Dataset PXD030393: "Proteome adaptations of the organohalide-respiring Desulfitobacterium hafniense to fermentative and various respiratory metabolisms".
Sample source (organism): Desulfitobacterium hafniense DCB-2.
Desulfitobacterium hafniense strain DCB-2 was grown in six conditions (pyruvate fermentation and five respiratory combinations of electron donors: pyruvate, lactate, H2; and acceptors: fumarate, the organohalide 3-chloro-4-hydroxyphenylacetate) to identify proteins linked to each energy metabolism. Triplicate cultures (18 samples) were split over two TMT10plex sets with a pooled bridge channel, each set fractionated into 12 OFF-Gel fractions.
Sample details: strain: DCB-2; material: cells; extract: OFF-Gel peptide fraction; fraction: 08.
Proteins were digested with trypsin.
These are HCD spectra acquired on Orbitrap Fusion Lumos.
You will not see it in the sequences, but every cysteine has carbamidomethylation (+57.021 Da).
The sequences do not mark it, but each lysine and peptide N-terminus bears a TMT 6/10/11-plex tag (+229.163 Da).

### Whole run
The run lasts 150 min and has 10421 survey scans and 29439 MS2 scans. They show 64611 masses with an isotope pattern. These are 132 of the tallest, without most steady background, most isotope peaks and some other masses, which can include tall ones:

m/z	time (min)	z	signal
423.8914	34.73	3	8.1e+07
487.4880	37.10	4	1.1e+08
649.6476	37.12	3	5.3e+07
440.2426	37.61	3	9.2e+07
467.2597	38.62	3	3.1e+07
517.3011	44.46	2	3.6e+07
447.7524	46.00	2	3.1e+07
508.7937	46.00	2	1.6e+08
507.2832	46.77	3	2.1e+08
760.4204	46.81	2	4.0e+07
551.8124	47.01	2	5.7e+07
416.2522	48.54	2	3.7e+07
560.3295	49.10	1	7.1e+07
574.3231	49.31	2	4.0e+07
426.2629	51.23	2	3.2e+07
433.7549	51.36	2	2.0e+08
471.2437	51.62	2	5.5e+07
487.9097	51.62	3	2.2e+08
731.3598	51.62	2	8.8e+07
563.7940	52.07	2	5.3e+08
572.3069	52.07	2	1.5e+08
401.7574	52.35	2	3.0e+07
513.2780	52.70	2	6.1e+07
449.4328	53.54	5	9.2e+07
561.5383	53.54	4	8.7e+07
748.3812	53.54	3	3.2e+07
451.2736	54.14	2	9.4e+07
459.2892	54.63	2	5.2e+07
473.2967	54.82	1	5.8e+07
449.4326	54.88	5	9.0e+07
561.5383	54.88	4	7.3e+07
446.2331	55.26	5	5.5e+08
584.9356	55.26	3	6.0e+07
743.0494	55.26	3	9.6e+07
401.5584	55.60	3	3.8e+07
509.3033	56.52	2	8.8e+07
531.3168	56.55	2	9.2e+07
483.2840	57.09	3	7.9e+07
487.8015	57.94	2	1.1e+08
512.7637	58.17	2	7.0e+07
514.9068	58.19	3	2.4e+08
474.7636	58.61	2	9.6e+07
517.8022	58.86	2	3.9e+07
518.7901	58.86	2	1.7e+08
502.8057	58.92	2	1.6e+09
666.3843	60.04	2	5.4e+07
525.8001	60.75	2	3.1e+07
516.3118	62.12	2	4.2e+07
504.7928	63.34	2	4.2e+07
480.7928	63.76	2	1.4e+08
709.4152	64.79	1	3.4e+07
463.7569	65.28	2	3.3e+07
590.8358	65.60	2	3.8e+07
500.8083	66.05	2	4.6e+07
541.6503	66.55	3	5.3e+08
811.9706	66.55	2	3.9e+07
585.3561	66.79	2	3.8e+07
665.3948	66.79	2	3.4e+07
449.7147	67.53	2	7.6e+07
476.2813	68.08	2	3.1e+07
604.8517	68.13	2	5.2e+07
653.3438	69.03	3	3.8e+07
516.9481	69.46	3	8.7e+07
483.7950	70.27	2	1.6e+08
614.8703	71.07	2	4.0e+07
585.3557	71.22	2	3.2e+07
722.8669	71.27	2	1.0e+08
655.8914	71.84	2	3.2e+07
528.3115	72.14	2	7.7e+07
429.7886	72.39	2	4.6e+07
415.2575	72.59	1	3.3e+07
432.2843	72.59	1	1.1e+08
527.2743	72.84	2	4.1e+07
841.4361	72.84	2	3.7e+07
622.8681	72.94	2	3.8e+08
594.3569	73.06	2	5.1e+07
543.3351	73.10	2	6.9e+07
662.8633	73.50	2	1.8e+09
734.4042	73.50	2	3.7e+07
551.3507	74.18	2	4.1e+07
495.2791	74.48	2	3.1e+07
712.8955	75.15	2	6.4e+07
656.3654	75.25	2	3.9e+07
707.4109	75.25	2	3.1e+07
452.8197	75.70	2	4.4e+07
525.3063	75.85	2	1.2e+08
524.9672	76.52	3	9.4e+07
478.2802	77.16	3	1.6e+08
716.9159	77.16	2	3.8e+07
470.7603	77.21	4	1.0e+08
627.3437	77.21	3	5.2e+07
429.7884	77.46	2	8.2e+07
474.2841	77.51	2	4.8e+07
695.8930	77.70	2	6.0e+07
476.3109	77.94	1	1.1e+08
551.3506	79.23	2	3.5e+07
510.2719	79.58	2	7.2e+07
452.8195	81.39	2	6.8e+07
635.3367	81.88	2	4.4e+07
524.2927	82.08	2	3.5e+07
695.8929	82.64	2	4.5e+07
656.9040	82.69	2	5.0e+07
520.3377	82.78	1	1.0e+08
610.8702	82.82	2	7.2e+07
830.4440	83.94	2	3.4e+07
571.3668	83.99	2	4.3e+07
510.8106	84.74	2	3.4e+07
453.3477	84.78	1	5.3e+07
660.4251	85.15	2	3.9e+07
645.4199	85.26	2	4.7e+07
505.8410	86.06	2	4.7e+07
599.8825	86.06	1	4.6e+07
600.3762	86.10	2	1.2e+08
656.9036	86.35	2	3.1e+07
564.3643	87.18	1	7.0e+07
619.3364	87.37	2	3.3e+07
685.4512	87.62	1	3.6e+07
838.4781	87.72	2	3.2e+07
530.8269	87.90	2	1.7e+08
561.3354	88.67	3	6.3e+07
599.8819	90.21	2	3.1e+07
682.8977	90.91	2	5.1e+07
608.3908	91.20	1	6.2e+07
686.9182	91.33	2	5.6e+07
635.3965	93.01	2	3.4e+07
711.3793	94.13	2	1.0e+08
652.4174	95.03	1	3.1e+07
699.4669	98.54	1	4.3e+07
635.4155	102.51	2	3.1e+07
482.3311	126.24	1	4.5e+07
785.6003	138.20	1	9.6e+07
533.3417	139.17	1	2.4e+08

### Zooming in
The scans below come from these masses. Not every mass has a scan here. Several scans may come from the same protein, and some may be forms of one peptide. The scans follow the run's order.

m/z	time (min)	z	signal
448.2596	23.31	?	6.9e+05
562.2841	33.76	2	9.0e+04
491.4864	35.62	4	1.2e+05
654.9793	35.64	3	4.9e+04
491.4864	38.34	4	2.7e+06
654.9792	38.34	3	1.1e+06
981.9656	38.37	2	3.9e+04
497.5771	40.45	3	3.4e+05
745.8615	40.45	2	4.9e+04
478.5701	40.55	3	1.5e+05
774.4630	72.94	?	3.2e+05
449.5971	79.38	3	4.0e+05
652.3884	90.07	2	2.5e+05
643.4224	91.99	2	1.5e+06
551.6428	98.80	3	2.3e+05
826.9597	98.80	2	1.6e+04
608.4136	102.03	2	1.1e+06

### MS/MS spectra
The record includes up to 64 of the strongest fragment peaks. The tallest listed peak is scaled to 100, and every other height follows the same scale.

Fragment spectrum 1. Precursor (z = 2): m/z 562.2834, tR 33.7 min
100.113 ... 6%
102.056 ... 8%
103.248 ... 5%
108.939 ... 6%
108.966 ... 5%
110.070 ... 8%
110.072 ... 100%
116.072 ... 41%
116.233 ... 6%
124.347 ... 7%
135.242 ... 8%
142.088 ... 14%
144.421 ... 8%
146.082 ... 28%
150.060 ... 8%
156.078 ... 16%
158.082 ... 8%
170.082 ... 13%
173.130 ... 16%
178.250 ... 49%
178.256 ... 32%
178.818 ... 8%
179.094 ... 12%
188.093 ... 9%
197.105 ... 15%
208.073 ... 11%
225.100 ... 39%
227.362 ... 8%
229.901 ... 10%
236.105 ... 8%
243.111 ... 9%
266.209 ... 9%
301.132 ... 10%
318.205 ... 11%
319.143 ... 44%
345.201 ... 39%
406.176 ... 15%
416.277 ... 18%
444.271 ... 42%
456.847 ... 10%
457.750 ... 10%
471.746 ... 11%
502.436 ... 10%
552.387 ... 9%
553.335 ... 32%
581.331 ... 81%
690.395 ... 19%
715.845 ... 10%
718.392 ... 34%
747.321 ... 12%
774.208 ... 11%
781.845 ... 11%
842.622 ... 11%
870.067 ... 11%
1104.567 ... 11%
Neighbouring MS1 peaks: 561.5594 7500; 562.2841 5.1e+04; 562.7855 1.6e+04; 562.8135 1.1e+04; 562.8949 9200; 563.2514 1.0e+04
ID: DVHHSHY
How sure: 98%
Assigned peaks:
- immonium H, 110.07
- internal-HS-CO, 197.11
- internal-HS, 225.10
- y2-H2O, 301.13
- y2, 319.14
- b1, 345.20
- y3, 406.18
- a2, 416.28
- b2, 444.27
- b6^2, 471.75
- a3, 553.34
- b3, 581.33
- a4, 690.40
- b4, 718.39

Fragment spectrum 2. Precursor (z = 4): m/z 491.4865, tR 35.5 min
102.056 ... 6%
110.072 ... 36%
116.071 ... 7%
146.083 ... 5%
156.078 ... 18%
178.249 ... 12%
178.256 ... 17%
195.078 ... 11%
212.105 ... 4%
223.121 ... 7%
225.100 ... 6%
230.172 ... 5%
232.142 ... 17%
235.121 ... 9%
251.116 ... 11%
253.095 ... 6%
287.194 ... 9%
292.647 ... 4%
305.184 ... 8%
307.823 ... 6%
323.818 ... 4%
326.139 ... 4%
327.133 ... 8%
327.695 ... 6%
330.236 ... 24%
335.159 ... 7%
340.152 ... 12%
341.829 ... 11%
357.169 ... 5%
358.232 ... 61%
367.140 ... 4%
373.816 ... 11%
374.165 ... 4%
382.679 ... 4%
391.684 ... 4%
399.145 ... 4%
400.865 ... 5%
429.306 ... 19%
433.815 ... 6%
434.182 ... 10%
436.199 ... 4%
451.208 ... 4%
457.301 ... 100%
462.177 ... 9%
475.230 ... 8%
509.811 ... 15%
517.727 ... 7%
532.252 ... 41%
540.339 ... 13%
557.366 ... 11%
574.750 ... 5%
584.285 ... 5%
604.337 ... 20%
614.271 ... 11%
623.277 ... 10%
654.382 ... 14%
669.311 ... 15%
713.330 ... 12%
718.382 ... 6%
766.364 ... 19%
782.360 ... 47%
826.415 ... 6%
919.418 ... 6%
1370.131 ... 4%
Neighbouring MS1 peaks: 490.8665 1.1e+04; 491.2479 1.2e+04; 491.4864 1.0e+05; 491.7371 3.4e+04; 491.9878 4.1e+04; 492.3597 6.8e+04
ID: GAVM[Oxidation]NPNDHP[Oxidation]HGGGEGR
How sure: 90%
Assigned peaks:
- immonium E, 102.06
- immonium H, 110.07
- internal-NP, 212.11
- internal-HP[Oxidation]-CO, 223.12
- internal-DH-CO, 225.10
- intact tag, 230.17
- y2, 232.14
- internal-HP[Oxidation], 251.12
- internal-DH, 253.10
- b1, 287.19
- internal-PND, 327.13
- a2, 330.24
- y7^2, 335.16
- b2, 358.23
- internal-NDH, 367.14
- y8-H2O^2, 382.68
- y8^2, 391.68
- a3, 429.31
- y9-H2O^2, 451.21
- b3, 457.30
- y5, 475.23
- y10^2, 517.73
- y6, 532.25
- b4-CH4SO, 540.34
- y11^2, 574.75
- b4, 604.34
- y12-H2O^2, 614.27
- y12^2, 623.28
- b5-CH4SO, 654.38
- y7, 669.31
- b5, 718.38
- y8, 782.36
- y9, 919.42

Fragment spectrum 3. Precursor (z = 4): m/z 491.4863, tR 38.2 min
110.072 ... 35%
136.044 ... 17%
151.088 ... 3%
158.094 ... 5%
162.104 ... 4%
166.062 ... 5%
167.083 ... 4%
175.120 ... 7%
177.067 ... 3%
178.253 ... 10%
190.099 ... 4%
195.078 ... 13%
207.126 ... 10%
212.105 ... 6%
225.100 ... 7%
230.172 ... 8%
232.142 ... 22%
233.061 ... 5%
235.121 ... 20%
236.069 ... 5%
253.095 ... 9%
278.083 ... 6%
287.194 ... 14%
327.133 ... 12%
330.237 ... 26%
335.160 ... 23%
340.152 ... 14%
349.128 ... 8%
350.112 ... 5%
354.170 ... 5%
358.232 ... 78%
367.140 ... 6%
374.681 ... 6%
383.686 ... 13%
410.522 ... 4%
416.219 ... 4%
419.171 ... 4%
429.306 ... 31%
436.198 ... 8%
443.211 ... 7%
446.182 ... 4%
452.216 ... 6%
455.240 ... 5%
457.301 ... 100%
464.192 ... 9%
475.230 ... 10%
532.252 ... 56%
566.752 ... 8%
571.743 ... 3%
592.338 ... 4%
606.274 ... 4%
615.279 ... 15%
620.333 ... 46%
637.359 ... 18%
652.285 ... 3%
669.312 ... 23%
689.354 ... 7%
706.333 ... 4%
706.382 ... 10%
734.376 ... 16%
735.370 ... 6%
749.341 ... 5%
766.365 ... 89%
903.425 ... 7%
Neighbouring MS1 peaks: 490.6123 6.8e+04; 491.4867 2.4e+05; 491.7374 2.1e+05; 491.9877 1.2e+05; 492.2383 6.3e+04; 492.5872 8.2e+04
Same precursor as scan 2, but 3 min later. A modification may sit on another residue here, which would move the fragments between the two sites. The peaks in common include that scan's b1, b2, b3, y2, y5, y6, y7 and y7^2.
ID: GAVM[Dioxidation]NPNDHPHGGGEGR
How sure: 90%
Assigned peaks:
- immonium H, 110.07
- y1-NH3, 158.09
- y1, 175.12
- internal-HP-CO, 207.13
- internal-NP, 212.11
- internal-DH-CO, 225.10
- intact tag, 230.17
- y2, 232.14
- internal-HP, 235.12
- internal-DH, 253.10
- internal-M[Dioxidation]N, 278.08
- b1, 287.19
- internal-PND, 327.13
- a2, 330.24
- y7^2, 335.16
- y10^3, 340.15
- b2, 358.23
- internal-NDH, 367.14
- y8-H2O^2, 374.68
- y8^2, 383.69
- y12^3, 410.52
- a3, 429.31
- y9-H2O^2, 443.21
- y9^2, 452.22
- b3, 457.30
- internal-PNDH, 464.19
- y5, 475.23
- y6, 532.25
- y11^2, 566.75
- a4, 592.34
- y12-H2O^2, 606.27
- y12^2, 615.28
- b4, 620.33
- y7-NH3, 652.29
- y7, 669.31
- a5, 706.38
- b5, 734.38
- y8-NH3, 749.34
- y8, 766.37
- y9, 903.43

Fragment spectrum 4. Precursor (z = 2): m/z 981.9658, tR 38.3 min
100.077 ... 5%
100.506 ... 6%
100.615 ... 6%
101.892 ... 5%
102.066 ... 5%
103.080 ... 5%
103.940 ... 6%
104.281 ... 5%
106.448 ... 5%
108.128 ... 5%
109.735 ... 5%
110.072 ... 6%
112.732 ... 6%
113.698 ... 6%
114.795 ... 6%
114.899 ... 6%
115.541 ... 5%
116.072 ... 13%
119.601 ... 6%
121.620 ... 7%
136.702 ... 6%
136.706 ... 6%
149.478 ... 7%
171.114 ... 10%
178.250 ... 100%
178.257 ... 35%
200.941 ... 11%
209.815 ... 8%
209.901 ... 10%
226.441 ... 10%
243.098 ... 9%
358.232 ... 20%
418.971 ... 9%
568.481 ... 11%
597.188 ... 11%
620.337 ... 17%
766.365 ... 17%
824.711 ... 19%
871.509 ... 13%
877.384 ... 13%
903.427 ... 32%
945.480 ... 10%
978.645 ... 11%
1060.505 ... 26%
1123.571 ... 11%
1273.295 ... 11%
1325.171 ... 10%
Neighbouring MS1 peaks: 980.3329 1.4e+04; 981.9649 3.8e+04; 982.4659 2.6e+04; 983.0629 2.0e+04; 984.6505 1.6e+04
ID: GAVM[Dioxidation]NPNDHPHGGGEGR
How sure: 40%
Assigned peaks:
- immonium H, 110.07
- b2, 358.23
- b4, 620.34
- y8, 766.37
- y9, 903.43
- b7, 945.48
- b8, 1060.51

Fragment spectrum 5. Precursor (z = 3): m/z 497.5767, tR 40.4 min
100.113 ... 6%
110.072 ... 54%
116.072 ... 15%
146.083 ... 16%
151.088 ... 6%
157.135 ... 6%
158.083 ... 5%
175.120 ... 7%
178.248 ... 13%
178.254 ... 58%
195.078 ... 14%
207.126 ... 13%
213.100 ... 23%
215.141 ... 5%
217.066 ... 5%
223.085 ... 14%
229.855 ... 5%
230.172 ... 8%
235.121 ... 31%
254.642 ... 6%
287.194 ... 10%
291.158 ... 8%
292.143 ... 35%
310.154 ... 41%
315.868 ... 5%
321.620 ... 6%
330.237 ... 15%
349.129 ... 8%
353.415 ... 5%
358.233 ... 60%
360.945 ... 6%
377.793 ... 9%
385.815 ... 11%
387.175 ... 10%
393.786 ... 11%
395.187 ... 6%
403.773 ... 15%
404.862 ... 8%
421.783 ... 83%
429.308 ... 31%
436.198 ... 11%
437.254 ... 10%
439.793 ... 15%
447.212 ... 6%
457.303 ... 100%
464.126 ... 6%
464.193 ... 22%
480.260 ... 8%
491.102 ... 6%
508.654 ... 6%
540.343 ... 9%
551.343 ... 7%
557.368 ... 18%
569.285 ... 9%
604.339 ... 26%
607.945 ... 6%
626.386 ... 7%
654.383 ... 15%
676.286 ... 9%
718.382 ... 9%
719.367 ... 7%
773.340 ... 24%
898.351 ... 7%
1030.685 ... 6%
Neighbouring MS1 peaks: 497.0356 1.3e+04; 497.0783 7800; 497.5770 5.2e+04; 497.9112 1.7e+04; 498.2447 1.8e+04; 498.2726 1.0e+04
Compared with scan 2, the neutral mass is about 472.21 Da lighter. Shared peaks include that scan's b1, b2, b3, b4 and b5. Moved by the same mass, divided by the ion's charge: scan 2's y8 to 310.15 (y3 here), y9 to 447.21 (y4 here), y12^2 to 387.18 (y7^2 here).
ID: GAVM[Oxidation]NPNDHPHG
How sure: 99%
Assigned peaks:
- immonium H, 110.07
- internal-HP-CO, 207.13
- y2, 213.10
- intact tag, 230.17
- internal-HP, 235.12
- b1, 287.19
- y3-H2O, 292.14
- y3, 310.15
- a2, 330.24
- b2, 358.23
- y7^2, 387.18
- a3, 429.31
- y4, 447.21
- b3, 457.30
- internal-PNDH, 464.19
- b4-CH4SO, 540.34
- b4, 604.34
- b5-CH4SO, 654.38
- y6, 676.29
- b5, 718.38
- y7, 773.34

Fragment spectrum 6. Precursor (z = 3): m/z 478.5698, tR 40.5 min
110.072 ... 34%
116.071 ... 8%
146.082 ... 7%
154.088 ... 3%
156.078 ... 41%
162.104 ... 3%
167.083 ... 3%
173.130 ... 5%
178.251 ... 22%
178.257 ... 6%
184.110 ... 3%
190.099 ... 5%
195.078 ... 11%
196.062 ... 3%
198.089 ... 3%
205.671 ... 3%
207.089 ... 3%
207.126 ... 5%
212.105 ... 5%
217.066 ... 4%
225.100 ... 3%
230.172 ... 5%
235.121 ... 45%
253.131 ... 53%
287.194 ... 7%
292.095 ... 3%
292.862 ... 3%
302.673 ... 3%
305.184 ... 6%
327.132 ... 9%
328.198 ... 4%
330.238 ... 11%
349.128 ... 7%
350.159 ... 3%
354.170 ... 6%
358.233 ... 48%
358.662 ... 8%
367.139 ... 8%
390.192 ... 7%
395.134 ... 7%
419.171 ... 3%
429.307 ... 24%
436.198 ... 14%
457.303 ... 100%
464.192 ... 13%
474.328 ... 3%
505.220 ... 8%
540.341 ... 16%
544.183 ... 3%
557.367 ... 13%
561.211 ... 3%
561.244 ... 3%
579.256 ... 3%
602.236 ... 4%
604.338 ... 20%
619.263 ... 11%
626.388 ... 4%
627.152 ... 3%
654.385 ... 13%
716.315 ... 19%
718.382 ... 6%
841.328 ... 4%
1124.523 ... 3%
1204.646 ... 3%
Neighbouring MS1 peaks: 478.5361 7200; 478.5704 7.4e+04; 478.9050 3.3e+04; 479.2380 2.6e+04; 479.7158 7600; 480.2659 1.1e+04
Relative to scan 5, the neutral mass is about 57.02 Da lighter. The peaks in common include scan 5's b1, b2, b3, b4 and b5. Moved by the same mass: that scan's y2 to 156.08 (y1 here), y3 to 253.13 (y2 here), y4 to 390.19 (y3 here), y6 to 619.26 (y5 here), y7 to 716.32 (y6 here).
ID: GAVM[Oxidation]NPNDHPH
How sure: 99%
Assigned peaks:
- immonium H, 110.07
- y1, 156.08
- internal-NP-CO, 184.11
- internal-NP, 212.11
- intact tag, 230.17
- y2-H2O, 235.12
- y2, 253.13
- b1, 287.19
- internal-PND, 327.13
- a2, 330.24
- b2, 358.23
- y6^2, 358.66
- internal-NDH, 367.14
- y3, 390.19
- a3, 429.31
- b3, 457.30
- internal-PNDH, 464.19
- y4, 505.22
- b4-CH4SO, 540.34
- internal-PNDHP, 561.24
- y5-NH3, 602.24
- b4, 604.34
- y5, 619.26
- b5-CH4SO, 654.39
- y6, 716.32
- b5, 718.38

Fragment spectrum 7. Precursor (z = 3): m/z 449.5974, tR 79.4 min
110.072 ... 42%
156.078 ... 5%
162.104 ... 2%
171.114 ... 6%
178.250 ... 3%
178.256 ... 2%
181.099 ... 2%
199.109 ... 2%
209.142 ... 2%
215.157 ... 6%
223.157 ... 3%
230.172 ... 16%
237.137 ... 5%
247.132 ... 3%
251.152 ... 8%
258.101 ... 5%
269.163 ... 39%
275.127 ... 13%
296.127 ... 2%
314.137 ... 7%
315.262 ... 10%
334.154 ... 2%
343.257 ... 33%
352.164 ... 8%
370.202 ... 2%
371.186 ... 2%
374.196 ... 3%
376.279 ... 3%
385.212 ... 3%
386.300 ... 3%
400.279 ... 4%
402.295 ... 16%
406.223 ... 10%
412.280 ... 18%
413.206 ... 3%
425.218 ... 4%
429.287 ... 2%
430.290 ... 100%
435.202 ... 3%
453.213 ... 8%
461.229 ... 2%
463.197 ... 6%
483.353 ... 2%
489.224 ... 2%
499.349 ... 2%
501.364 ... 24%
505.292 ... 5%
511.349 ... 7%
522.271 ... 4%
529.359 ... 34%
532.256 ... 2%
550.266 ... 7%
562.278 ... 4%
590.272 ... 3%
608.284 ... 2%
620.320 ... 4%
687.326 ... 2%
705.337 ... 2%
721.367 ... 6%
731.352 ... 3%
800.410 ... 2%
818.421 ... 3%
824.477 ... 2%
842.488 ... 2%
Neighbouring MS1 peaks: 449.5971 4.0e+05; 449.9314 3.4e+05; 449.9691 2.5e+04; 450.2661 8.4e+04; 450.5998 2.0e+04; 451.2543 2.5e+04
ID: LSVPTDVHHL
How sure: 99%
Assigned peaks:
- immonium H, 110.07
- internal-PT-CO, 171.11
- internal-PT-H2O, 181.10
- internal-PT, 199.11
- internal-VH-CO, 209.14
- intact tag, 230.17
- internal-VH, 237.14
- internal-HH-CO, 247.13
- y2-H2O, 251.15
- y2, 269.16
- internal-HH, 275.13
- internal-PTD-H2O, 296.13
- internal-PTD, 314.14
- a1, 315.26
- b1, 343.26
- internal-DVH, 352.16
- internal-VHH, 374.20
- internal-SVPT, 385.21
- a2, 402.30
- y3, 406.22
- b2-H2O, 412.28
- internal-VPTD, 413.21
- b2, 430.29
- internal-TDVH, 453.21
- internal-DVHH, 489.22
- a3, 501.36
- y4, 505.29
- b3-H2O, 511.35
- b3, 529.36
- internal-PTDVH, 550.27
- y5, 620.32
- internal-PTDVHH, 687.33
- y6, 721.37
- y7-H2O, 800.41
- y7, 818.42
- b6-H2O, 824.48
- b6, 842.49

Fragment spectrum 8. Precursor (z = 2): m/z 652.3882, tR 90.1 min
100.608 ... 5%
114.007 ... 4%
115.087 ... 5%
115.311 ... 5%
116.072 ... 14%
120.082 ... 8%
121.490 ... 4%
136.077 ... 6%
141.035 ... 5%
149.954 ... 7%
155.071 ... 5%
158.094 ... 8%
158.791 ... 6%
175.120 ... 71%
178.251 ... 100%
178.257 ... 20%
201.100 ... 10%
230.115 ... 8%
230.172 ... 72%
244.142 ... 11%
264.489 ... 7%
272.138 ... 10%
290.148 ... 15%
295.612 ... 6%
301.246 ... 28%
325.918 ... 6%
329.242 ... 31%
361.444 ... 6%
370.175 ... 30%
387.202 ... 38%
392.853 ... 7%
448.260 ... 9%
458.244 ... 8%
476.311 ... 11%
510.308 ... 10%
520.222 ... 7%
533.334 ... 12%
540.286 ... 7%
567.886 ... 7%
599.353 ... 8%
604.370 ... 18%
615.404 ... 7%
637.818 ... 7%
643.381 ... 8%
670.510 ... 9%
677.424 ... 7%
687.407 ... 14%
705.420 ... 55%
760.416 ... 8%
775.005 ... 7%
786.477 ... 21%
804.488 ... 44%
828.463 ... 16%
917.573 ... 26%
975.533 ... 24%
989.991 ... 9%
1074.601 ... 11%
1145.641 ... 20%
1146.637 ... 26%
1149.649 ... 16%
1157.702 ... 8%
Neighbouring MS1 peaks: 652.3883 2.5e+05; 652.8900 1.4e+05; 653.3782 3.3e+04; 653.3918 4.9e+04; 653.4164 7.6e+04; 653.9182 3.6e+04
ID: VFGATVIPN[Deamidated]R
How sure: 98%
Assigned peaks:
- immonium F, 120.08
- y1-NH3, 158.09
- y1, 175.12
- internal-GAT, 230.12
- intact tag, 230.17
- y2-H2O, 272.14
- y2, 290.15
- a1, 301.25
- b1, 329.24
- y3-NH3, 370.18
- y3, 387.20
- b2, 476.31
- b3, 533.33
- y5, 599.35
- b4, 604.37
- parent-H2O^2, 643.38
- a5, 677.42
- b5-H2O, 687.41
- b5, 705.42
- b6-H2O, 786.48
- b6, 804.49
- y8, 828.46
- b7, 917.57
- y9, 975.53

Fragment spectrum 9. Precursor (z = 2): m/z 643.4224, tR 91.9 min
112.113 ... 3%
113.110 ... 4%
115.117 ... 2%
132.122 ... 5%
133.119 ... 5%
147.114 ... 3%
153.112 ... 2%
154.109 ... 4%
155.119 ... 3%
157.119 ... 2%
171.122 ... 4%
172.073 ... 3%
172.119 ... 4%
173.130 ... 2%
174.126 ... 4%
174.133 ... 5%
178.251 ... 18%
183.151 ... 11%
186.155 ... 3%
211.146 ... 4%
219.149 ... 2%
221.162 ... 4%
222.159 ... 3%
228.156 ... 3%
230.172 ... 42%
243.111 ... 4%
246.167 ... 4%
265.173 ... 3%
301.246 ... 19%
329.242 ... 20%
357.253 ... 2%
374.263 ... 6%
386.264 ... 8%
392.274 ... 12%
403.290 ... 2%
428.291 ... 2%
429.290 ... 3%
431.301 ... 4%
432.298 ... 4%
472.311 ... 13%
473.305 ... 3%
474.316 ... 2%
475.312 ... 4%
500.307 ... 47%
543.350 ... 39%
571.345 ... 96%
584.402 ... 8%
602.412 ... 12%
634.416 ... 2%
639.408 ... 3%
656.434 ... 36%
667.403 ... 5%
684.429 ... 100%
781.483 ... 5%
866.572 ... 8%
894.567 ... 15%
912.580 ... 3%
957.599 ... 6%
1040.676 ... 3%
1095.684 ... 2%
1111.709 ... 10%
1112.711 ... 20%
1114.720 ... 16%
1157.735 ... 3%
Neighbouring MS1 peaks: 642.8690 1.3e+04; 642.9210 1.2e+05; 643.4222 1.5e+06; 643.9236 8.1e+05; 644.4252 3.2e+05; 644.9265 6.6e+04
ID: VGNALP[Oxidation]IK
How sure: 30%
Assigned peaks:
- internal-GN, 172.07
- intact tag, 230.17
- internal-GNA, 243.11
- a1, 301.25
- b1, 329.24
- b2, 386.26
- a3, 472.31
- b3, 500.31
- a4, 543.35
- b4, 571.35
- y3-H2O, 584.40
- y3, 602.41
- parent-H2O^2, 634.42
- a5, 656.43
- b5-NH3, 667.40
- b5, 684.43
- y7, 957.60

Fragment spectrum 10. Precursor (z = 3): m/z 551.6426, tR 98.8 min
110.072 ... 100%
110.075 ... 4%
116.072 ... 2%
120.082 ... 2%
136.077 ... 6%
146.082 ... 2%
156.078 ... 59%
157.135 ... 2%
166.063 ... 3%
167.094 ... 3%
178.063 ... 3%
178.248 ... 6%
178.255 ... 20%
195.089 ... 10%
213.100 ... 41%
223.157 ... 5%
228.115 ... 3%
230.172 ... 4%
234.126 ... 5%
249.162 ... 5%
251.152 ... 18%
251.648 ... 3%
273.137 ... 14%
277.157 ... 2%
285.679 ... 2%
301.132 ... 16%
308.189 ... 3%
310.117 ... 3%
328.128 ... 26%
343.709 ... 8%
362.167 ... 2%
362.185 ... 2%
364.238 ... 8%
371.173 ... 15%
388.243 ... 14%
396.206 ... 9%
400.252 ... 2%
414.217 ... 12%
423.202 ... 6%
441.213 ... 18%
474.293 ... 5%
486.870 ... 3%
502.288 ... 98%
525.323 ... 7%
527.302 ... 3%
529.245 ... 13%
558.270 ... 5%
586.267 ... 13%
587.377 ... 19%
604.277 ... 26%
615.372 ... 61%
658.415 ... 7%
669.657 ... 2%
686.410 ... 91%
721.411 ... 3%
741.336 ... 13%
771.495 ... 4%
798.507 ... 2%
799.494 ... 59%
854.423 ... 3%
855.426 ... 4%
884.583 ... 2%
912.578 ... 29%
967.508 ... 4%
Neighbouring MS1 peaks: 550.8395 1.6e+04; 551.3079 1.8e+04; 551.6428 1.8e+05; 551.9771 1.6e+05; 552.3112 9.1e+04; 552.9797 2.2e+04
ID: SANIALLHYLDGH
How sure: 99%
Assigned peaks:
- immonium H, 110.07
- immonium Y, 136.08
- y1, 156.08
- y2-H2O, 195.09
- y2, 213.10
- internal-LH-CO, 223.16
- intact tag, 230.17
- internal-YL-CO, 249.16
- internal-LH, 251.15
- internal-HY-CO, 273.14
- internal-YL, 277.16
- internal-HY, 301.13
- y3-H2O, 310.12
- y3, 328.13
- y6-H2O^2, 362.17
- internal-LLH, 364.24
- y6^2, 371.17
- b2, 388.24
- internal-LHY, 414.22
- y4-H2O, 423.20
- y4, 441.21
- a3, 474.29
- b3, 502.29
- b8^2, 525.32
- internal-LLHY, 527.30
- internal-HYLD, 529.25
- y5-H2O, 586.27
- a4, 587.38
- y5, 604.28
- b4, 615.37
- a5, 658.42
- b5, 686.41
- y6, 741.34
- a6, 771.50
- b6, 799.49
- y7, 854.42
- y7 iso1, 855.43
- a7, 884.58
- b7, 912.58
- y8, 967.51

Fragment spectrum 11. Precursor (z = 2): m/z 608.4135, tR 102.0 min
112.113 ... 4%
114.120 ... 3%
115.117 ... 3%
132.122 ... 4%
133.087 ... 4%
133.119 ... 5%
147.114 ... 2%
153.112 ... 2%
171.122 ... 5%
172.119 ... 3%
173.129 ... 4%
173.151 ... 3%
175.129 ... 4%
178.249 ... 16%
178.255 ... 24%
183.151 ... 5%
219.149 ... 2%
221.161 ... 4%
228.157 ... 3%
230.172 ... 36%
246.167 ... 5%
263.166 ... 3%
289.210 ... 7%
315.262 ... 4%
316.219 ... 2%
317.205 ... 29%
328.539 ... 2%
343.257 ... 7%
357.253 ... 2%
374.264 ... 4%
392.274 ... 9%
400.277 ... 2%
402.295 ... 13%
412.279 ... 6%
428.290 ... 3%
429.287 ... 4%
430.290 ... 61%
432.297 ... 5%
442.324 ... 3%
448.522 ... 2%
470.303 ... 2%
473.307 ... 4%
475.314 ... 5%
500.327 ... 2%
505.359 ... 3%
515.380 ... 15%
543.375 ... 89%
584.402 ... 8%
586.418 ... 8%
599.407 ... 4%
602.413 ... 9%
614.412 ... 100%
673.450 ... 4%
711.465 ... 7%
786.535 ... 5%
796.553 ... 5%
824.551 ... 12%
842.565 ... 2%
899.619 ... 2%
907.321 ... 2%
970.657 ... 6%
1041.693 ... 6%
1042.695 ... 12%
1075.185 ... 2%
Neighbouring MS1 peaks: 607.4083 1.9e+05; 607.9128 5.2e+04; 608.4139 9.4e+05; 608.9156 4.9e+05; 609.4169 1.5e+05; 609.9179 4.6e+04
ID: none found

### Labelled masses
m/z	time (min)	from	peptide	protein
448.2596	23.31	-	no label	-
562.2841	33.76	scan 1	DVHHSHY	rpoB
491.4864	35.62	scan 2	GAVM[Oxidation]NPNDHP[Oxidation]HGGGEGR	rplB
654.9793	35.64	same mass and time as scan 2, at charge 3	GAVM[Oxidation]NPNDHP[Oxidation]HGGGEGR	rplB
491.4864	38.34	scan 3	GAVM[Dioxidation]NPNDHPHGGGEGR	rplB
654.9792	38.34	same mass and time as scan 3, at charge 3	GAVM[Dioxidation]NPNDHPHGGGEGR	rplB
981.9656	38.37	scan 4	GAVM[Dioxidation]NPNDHPHGGGEGR (only a guess)	rplB, if the peptide is right
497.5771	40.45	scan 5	GAVM[Oxidation]NPNDHPHG	rplB
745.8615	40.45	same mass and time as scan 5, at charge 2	GAVM[Oxidation]NPNDHPHG	rplB
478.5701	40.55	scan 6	GAVM[Oxidation]NPNDHPH	rplB
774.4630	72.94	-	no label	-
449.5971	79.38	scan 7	LSVPTDVHHL	rpoB
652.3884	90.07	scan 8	VFGATVIPN[Deamidated]R	rpoB
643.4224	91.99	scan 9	VGNALP[Oxidation]IK (only a guess)	rplB, if the peptide is right
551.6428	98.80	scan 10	SANIALLHYLDGH	rplB
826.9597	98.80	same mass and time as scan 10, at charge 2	SANIALLHYLDGH	rplB
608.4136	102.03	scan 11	no label	-

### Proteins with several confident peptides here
- Scans 1, 7 and 8: 3 peptides of DNA-directed RNA polymerase subunit beta (rpoB, B8G1V8). These scans cover residues 155-164, 279-288 and 417-423 of its 1115 residues.
- Scans 2, 3, 5, 6 and 10: 4 peptides of Large ribosomal subunit protein uL2 (rplB, B8G1W9). These scans cover residues 88-100 and 222-238 of its 276 residues. Scans 4 and 9 may belong here too.